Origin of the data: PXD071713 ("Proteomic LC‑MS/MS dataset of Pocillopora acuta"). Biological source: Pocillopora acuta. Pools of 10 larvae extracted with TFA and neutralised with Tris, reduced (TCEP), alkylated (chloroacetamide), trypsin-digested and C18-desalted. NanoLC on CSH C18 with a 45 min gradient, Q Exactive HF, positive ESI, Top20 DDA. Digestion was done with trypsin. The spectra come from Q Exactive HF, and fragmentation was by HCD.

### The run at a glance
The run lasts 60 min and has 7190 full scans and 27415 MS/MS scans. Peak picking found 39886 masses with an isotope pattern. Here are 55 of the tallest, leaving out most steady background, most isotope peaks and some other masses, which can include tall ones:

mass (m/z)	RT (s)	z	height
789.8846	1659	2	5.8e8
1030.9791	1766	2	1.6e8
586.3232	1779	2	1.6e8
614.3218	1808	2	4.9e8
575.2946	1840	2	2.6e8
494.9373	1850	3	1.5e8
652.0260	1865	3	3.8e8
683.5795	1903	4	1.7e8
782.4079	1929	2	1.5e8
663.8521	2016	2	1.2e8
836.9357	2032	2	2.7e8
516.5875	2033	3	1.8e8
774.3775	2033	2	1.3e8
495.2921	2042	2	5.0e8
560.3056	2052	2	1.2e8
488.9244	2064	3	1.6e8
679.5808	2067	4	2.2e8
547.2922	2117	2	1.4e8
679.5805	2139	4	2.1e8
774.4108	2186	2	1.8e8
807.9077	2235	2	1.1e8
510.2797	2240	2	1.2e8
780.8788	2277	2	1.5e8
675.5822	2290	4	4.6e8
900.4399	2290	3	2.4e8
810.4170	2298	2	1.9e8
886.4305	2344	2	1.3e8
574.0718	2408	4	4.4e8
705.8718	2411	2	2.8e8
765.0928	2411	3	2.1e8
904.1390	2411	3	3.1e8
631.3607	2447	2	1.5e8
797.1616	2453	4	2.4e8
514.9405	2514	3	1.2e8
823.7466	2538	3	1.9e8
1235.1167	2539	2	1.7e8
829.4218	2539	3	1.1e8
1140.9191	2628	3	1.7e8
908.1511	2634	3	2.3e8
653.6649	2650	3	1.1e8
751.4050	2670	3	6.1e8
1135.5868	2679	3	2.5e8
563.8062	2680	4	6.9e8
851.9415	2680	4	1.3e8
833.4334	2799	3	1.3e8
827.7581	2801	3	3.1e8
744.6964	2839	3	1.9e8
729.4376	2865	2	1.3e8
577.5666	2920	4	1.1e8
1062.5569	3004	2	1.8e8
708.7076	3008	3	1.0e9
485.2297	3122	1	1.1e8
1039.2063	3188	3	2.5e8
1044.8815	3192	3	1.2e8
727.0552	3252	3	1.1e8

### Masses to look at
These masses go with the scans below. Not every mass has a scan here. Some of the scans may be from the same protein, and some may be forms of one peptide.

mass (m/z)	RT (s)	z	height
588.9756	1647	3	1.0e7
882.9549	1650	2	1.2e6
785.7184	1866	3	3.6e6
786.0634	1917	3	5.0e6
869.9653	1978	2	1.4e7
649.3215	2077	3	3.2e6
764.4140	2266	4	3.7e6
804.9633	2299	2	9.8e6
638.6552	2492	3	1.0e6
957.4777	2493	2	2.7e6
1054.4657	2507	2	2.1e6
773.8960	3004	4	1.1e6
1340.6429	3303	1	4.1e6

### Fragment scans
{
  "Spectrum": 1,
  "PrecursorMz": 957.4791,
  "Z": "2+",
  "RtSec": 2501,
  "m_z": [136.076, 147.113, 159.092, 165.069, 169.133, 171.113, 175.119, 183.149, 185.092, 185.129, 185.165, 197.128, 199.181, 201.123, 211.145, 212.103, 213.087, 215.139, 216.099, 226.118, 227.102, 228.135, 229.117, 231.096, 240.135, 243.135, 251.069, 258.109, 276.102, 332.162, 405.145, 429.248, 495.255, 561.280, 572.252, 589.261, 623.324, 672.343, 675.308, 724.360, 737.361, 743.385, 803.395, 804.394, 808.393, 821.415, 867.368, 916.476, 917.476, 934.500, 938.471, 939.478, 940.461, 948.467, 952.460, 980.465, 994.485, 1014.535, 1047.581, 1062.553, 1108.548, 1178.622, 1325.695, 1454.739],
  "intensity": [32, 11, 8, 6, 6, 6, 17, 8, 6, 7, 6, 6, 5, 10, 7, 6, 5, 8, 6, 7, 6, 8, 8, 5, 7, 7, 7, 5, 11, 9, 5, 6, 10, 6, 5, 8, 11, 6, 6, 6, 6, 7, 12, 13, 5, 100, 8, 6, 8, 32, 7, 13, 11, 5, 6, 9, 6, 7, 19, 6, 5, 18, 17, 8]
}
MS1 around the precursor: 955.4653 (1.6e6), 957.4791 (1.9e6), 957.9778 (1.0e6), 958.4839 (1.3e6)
ID: LAM[+15.9949]QEFMLLPTGASNFK, 0.99
Labelled peaks: 821.42 y8 | 934.50 y9 | 1047.58 y10 | 1178.62 y11 | 1325.70 y12 | 804.39 y8-17 | 803.40 y8-18 | 623.32 y6 | 147.11 y1 | 276.10 int. M[+15.9949]Q | 495.26 y4 | 332.16 b3 | 980.47 b8 | 589.26 b5 | 867.37 b7 | 183.15 int. LP-28 | 917.48 y9-17 | 1454.74 y13 | 185.13 b2 | 211.15 int. LP | 916.48 y9-18 | 216.10 int. GAS | 724.36 y7 | 952.46 a8 | 948.47 precursor-18^2+ | 258.11 int. QE | 405.15 int. M[+15.9949]QE

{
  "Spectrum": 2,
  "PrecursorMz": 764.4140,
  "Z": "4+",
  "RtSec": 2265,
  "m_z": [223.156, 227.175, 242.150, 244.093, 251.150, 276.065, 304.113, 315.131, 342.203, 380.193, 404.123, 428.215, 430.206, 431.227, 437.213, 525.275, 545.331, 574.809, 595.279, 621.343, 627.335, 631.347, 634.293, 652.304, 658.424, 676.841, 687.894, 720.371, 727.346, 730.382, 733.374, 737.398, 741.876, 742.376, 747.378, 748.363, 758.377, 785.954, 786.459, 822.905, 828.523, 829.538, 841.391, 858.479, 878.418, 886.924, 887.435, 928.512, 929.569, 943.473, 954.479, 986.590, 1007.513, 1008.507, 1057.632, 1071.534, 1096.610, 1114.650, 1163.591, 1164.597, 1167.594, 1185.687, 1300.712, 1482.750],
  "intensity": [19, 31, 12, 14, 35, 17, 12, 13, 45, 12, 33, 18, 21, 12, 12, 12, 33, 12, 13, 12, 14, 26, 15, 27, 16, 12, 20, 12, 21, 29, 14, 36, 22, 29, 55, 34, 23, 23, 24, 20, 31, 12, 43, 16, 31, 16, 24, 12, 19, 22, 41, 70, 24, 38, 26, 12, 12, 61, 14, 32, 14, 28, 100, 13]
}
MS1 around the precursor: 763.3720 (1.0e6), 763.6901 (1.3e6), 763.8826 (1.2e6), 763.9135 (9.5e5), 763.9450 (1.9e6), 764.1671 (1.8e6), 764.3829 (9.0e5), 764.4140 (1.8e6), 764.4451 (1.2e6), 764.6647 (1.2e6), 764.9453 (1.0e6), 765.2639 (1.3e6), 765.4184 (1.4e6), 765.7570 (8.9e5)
ID: HIADLAGNKEVILPVPAFNVINGGSHAGNK as its M+2 isotope, 0.90
Labelled peaks: 342.20 int. EVI | 841.39 y9 | 954.48 y10 | 251.15 b2 | 742.38 y15^2+ isotope | 631.35 b12^2+ | 786.46 b15^2+ isotope | 785.95 b15^2+ | 741.88 y15^2+ | 430.21 int. PAFN | 727.35 y8 | 687.89 b13^2+ | 223.16 a2 | 1167.59 y12 | 733.37 y15-17^2+ | 1482.75 y15 | 621.34 b6 | 437.21 b4 | 242.15 int. LAG | 525.28 b10^2+ | 574.81 b11^2+

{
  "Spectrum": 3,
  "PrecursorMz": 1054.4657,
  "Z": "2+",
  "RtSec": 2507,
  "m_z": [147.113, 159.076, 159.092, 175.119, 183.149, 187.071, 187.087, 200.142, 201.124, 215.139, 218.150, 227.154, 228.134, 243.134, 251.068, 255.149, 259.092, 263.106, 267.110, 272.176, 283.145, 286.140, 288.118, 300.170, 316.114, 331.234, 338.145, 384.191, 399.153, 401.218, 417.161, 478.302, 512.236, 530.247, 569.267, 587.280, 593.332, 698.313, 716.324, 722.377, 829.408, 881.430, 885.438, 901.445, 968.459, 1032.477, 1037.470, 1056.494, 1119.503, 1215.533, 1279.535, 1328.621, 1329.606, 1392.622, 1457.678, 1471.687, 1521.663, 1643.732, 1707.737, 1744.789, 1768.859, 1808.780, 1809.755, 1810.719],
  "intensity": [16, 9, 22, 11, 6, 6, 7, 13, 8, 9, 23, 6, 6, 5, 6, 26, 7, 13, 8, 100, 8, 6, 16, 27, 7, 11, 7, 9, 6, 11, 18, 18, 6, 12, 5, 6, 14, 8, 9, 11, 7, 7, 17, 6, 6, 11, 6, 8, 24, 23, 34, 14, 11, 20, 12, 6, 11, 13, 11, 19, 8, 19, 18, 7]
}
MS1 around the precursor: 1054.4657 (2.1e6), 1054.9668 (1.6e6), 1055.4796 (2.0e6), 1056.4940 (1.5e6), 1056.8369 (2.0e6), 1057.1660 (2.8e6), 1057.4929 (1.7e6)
ID: WITGEELC[+57.0215]SM[+15.9949]YEDFIAK, 0.99
Labelled peaks: 272.18 a2 | 1279.54 y10 | 300.17 b2 | 1119.50 y9 | 218.15 y2 | 1215.53 y10-64 | 159.09 immonium W | 1392.62 y11 | 1808.78 y15 | 478.30 y4 | 417.16 int. TGEE | 885.44 y7 | 147.11 y1 | 288.12 int. TGE | 1328.62 y11-64 | 593.33 y5 | 1643.73 y14-64 | 722.38 y6 | 1521.66 y12 | 1707.74 y14 | 331.23 y3 | 1032.48 y8 | 401.22 b3 | 716.32 b6 | 159.08 int. TG | 215.14 int. IT | 698.31 b6-18 | 201.12 y2-17 | 829.41 b7 | 259.09 int. EE | 316.11 int. GEE | 187.07 int. GE | 587.28 b5 | 569.27 b5-18 | 243.13 int. EL

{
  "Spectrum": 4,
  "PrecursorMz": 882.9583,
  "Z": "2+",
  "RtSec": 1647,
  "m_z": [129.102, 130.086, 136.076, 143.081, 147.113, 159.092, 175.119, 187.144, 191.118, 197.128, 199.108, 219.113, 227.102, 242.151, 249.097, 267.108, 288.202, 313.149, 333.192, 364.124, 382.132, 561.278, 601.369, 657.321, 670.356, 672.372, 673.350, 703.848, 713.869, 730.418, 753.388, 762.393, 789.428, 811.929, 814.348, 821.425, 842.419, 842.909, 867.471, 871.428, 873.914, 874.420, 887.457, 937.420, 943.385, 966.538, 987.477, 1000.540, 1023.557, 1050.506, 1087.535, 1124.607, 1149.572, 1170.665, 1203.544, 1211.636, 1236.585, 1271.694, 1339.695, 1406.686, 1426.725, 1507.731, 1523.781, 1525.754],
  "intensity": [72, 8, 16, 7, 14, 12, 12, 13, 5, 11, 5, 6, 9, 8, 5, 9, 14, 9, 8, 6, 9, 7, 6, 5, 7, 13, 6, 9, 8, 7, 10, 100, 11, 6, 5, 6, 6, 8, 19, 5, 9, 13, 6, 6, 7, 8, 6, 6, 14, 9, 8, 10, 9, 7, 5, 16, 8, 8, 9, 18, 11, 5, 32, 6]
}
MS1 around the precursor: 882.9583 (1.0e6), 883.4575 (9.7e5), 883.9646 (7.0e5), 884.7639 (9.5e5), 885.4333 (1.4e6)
ID: AAVPSGASTGVHEALELR, 0.90
Labelled peaks: 762.39 y15^2+ | 1523.78 y15 | 867.47 y7 | 1211.64 y11 | 288.20 y2 | 1023.56 y9 | 175.12 y1 | 197.13 int. VP | 1426.73 y14 | 753.39 y15-18^2+ | 1124.61 y10 | 267.11 int. HE | 1339.70 y13 | 313.15 int. PSGA | 713.87 y14^2+ | 966.54 y8 | 242.15 b3 | 670.36 y13^2+ | 143.08 b2 | 811.93 y16^2+ | 601.37 y5 | 249.10 int. HE-18

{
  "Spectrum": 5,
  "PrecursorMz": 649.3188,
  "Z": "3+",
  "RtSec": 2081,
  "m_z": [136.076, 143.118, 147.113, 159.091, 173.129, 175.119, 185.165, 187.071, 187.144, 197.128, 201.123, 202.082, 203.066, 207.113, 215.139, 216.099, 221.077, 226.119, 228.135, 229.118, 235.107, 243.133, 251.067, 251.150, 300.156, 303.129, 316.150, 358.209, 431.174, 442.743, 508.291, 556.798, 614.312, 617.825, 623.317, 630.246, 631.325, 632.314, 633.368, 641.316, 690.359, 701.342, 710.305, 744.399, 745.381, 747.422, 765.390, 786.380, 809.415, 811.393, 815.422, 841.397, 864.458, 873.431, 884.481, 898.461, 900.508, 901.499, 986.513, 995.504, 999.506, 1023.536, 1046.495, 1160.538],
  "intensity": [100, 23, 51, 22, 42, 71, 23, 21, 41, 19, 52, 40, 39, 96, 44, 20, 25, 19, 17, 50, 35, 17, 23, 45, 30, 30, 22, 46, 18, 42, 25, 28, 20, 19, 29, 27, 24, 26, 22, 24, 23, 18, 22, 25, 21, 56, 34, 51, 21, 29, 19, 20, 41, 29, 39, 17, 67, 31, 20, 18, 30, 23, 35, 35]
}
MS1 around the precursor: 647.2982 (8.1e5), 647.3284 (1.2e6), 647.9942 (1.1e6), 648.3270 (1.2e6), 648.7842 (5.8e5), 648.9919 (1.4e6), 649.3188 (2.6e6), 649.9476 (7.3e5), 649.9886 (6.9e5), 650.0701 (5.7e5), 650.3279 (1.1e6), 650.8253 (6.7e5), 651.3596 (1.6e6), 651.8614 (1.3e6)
ID: Q[+0.9840]EDVDKIMLELDGTPNK, 0.65 or another sequence or form, 0.35
Labelled peaks: 147.11 y1 | 358.21 y3 | 873.43 y8 | 986.51 y9

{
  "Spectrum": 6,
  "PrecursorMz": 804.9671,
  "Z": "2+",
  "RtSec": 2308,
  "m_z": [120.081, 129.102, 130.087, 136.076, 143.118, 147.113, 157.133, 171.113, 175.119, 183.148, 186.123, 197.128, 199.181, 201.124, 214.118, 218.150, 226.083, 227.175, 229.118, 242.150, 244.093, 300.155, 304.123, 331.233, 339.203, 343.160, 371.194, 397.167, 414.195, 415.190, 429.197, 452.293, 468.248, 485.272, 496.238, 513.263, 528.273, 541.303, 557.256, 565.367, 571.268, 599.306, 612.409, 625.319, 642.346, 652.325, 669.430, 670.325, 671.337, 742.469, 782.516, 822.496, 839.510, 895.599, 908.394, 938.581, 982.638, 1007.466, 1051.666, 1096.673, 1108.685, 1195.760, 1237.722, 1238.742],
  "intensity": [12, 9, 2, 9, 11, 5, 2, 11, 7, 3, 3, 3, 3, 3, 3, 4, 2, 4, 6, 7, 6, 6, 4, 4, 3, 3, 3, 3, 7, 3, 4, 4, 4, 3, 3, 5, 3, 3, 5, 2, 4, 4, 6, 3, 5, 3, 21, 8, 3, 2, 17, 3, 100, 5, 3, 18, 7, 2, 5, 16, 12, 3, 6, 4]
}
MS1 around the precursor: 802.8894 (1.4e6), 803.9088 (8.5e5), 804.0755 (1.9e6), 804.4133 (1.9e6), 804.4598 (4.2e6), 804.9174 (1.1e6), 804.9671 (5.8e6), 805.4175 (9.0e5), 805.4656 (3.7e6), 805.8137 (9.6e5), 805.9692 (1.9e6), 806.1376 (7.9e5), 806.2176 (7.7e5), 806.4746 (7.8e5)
ID: AVENVNSIIGPALIAK, 0.99
Labelled peaks: 669.43 y7 | 782.52 y8 | 1096.67 y11 | 171.11 b2 | 143.12 a2 | 129.10 y1-18 | 414.20 b4 | 982.64 y10 | 300.16 b3 | 612.41 y6 | 895.60 y9 | 513.26 b5 | 147.11 y1 | 218.15 y2 | 331.23 y3 | 339.20 int. IGPA | 397.17 b4-17 | 201.12 y2-17 | 496.24 b5-17 | 343.16 int. VEN | 485.27 a5 | 130.09 y1-17

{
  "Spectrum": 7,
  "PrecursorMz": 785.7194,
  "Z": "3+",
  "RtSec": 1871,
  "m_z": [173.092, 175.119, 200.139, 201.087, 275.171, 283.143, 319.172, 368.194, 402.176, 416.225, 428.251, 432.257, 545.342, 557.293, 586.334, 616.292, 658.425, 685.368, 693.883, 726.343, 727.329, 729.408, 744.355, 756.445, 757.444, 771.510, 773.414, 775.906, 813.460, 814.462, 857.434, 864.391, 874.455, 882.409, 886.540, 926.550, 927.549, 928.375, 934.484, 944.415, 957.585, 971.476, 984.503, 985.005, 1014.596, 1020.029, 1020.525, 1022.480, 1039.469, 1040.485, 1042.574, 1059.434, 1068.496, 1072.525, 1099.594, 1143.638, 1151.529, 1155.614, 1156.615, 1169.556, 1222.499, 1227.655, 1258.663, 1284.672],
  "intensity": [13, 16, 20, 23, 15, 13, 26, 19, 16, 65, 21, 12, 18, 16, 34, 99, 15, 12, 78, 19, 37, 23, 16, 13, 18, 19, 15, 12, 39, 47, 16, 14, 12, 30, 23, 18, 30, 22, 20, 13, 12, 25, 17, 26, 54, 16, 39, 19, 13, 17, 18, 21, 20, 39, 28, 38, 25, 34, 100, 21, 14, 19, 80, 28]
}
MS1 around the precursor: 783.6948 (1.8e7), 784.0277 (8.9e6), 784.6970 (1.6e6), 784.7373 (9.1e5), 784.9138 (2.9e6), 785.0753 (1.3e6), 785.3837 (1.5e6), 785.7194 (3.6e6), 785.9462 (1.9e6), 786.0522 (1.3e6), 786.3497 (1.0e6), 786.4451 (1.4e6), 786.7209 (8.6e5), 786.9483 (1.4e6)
ID: YTHPTPNAWTITNIQPEDAGK as its M+1 isotope, 0.99
Labelled peaks: 616.29 y6 | 1072.53 y10 | 727.33 y7-17 | 882.41 b8 | 971.48 y9 | 1151.53 b10-18 | 1068.50 b9 | 726.34 y7-18 | 1040.49 b18^2+ | 402.18 b3 | 857.43 y8 | 744.36 y7 | 275.17 y3 | 864.39 b8-18

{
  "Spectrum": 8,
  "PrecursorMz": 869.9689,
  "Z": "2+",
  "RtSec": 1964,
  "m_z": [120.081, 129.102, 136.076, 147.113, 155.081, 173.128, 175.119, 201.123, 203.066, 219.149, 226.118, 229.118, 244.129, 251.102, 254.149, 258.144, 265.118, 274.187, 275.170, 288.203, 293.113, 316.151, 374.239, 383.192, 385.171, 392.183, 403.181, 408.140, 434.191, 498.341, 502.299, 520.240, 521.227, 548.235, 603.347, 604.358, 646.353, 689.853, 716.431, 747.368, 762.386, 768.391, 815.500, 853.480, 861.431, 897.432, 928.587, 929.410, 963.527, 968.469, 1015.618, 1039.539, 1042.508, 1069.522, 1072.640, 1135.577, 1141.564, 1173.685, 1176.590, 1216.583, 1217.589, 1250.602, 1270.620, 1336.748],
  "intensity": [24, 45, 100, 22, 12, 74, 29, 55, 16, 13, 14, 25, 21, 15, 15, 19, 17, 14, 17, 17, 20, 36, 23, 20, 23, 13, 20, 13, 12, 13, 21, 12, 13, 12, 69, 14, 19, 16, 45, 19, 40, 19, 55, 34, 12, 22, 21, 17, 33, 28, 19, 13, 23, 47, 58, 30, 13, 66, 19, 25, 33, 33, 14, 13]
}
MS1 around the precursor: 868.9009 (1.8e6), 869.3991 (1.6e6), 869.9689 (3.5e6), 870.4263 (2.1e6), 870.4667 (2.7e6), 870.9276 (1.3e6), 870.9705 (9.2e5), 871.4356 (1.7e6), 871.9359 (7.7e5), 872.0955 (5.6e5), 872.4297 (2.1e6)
ID: SLDSYTGSIVITQVQK, 0.90
Labelled peaks: 136.08 immonium Y | 173.13 a2 | 603.35 y5 | 1173.69 y11 | 1072.64 y10 | 815.50 y7 | 201.12 b2 | 716.43 y6 | 129.10 y1-18 | 316.15 b3 | 229.12 int. LD | 385.17 b4-18 | 374.24 y3 | 147.11 y1 | 502.30 y4 | 928.59 y8 | 403.18 b4 | 258.14 y2-17 | 1015.62 y9 | 275.17 y2 | 265.12 int. YT | 203.07 int. DS | 251.10 int. SY | 1336.75 y12 | 548.24 b5-18

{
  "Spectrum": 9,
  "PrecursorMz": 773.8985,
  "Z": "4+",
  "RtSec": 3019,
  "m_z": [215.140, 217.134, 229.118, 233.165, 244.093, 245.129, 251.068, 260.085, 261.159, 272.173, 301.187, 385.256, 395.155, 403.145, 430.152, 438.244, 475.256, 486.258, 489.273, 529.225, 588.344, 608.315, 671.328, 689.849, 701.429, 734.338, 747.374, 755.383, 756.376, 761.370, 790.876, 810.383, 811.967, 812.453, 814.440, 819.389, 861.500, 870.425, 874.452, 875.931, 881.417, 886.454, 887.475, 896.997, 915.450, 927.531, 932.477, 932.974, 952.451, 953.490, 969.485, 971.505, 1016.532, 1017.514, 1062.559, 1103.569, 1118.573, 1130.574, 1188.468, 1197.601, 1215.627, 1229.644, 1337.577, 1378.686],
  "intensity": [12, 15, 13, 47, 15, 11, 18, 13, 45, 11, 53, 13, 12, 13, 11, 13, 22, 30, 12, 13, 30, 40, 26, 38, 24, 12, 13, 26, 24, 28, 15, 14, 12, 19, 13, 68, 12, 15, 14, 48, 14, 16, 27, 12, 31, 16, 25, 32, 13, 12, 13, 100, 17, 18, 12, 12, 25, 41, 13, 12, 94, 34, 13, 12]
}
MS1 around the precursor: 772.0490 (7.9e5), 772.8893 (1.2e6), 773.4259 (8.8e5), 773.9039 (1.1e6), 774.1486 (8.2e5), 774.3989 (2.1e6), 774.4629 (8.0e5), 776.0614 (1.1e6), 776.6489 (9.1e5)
ID: FLVDIIGEENVLLGSDYPFPLGEHHPGK, 0.99
Labelled peaks: 971.51 y9 | 1215.63 y11 | 819.39 y15^2+ | 301.19 y3 | 875.93 y16^2+ | 233.17 a2 | 261.16 b2 | 1130.57 b10 | 608.32 y11^2+ | 689.85 y12^2+ | 1229.64 b11 | 932.97 y17^2+ isotope | 486.26 y9^2+ | 588.34 b5 | 761.37 y7 | 887.48 b8 | 671.33 int. PLGEHH | 1118.57 y10 | 932.48 y17^2+ | 701.43 b6 | 475.26 b4 | 1016.53 b9 | 217.13 int. PF-28 | 790.88 y14^2+ | 244.09 int. EN | 810.38 y15-18^2+ | 874.45 y8 | 438.24 y4 | 229.12 int. DI | 1197.60 y11-18 | 953.49 y9-18 | 1378.69 y12 | 245.13 int. PF

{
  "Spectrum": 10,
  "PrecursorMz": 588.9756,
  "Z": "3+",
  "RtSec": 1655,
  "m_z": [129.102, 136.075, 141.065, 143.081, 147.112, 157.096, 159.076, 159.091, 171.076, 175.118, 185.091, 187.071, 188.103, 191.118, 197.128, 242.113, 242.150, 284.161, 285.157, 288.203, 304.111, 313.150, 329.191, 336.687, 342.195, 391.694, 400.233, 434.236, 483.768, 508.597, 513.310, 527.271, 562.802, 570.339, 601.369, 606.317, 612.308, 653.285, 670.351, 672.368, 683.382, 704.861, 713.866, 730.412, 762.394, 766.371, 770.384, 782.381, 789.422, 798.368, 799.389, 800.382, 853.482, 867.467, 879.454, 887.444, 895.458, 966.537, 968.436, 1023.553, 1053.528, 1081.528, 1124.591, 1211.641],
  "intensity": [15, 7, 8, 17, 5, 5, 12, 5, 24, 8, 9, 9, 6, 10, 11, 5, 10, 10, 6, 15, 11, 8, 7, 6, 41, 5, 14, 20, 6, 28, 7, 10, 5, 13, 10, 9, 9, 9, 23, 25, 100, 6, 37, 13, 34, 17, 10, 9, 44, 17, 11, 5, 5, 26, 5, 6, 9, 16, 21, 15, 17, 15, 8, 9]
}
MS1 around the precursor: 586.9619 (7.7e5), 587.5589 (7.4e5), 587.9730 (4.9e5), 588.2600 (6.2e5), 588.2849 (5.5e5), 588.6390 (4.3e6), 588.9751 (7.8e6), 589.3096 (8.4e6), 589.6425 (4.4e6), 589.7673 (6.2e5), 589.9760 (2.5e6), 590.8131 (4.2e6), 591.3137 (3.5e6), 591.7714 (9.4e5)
Same neutral mass as scan 4, in a different charge state and at about the same time. Recurring here: scan 4's y5, y7, y8, y9, y11, y13^2+, y14^2+ and y15^2+.
ID: AAVPSGASTGVHEALELR, 0.90
Labelled peaks: 713.87 y14^2+ | 762.39 y15^2+ | 508.60 y15^3+ | 867.47 y7 | 670.35 y13^2+ | 434.24 y7^2+ | 143.08 b2 | 966.54 y8 | 1023.55 y9 | 288.20 y2 | 730.41 y6 | 799.39 b10 | 601.37 y5 | 242.15 b3 | 284.16 int. VPS | 1211.64 y11 | 606.32 y11^2+ | 175.12 y1 | 313.15 int. PSGA | 704.86 y14-18^2+ | 483.77 y8^2+ | 562.80 y10^2+ | 242.11 int. PSG

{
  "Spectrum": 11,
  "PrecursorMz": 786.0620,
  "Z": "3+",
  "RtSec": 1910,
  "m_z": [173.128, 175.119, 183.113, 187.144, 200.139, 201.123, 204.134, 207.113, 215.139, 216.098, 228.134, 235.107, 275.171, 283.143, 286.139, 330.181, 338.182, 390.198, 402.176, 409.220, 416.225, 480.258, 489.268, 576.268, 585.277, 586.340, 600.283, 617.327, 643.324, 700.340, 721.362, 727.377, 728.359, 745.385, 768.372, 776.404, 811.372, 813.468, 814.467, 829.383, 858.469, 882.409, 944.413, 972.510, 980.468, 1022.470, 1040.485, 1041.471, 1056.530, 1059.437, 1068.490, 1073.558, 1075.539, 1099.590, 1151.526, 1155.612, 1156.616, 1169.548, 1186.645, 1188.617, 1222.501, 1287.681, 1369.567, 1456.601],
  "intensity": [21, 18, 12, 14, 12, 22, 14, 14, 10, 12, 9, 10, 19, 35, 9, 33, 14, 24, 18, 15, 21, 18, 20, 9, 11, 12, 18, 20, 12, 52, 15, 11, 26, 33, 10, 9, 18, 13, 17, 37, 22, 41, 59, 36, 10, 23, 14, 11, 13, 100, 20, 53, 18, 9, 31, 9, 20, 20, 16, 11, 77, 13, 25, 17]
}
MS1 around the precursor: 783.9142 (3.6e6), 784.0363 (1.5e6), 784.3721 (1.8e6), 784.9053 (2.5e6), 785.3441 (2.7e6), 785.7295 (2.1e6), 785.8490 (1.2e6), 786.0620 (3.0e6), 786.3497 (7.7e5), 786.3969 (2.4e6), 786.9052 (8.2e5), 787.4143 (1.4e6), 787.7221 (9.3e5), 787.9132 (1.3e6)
ID: YTHPTPNAWTITNIQPEDAGK as its M+2 isotope, 0.85 or another sequence or form, 0.15
Labelled peaks: 882.41 b8 | 1151.53 b10-18 | 728.36 y13-17^2+ | 390.20 y4 | 1068.49 b9 | 275.17 y3 | 811.37 b7 | 600.28 b5 | 402.18 b3 | 1040.49 b18^2+ | 204.13 y2 | 585.28 b10^2+ | 576.27 b10-18^2+

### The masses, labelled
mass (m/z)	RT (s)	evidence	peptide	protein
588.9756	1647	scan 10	AAVPSGASTGVHEALELR	Enolase (A0AAU9XQJ5)
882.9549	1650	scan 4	AAVPSGASTGVHEALELR	Enolase (A0AAU9XQJ5)
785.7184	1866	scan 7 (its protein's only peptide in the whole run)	YTHPTPNAWTITNIQPEDAGK as its M+1 isotope	Ig-like domain-containing protein (A0A3M6TNR2) (rests on one peptide)
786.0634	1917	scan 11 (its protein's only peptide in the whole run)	YTHPTPNAWTITNIQPEDAGK as its M+2 isotope	Ig-like domain-containing protein (A0A3M6TNR2) (rests on one peptide)
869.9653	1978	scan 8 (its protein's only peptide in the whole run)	SLDSYTGSIVITQVQK	Ig-like domain-containing protein (A0A3M6TNR2) (rests on one peptide)
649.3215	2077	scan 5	Q[+0.9840]EDVDKIMLELDGTPNK (uncertain)	Enolase (A0AAU9XQJ5), if the peptide is right
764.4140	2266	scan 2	HIADLAGNKEVILPVPAFNVINGGSHAGNK as its M+2 isotope	Enolase (A0AAU9XQJ5)
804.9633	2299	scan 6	AVENVNSIIGPALIAK	Enolase (A0AAU9XQJ5)
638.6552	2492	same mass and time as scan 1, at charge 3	LAM[+15.9949]QEFMLLPTGASNFK	Enolase (A0AAU9XQJ5)
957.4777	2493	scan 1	LAM[+15.9949]QEFMLLPTGASNFK	Enolase (A0AAU9XQJ5)
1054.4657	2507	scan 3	WITGEELC[+57.0215]SM[+15.9949]YEDFIAK	a variant or close relative of Enolase (A0AAU9XQJ5)
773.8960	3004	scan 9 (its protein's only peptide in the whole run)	FLVDIIGEENVLLGSDYPFPLGEHHPGK	2-amino-3-carboxymuconate-6-semialdehyde decarboxylase (A0A3M6U632) (rests on one peptide)
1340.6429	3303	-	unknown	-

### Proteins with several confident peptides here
- Scans 1, 2, 3, 4, 6 and 10: 5 peptides of Enolase (PMEA_00028253, A0AAU9XQJ5, Pocillopora meandrina) or of its close relatives. Scan 5 may belong here too.
- Scans 7, 8 and 11: 2 peptides of Ig-like domain-containing protein (pdam_00001847, A0A3M6TNR2, Pocillopora damicornis). These scans cover residues 161-176 and 260-280 of its 438 residues.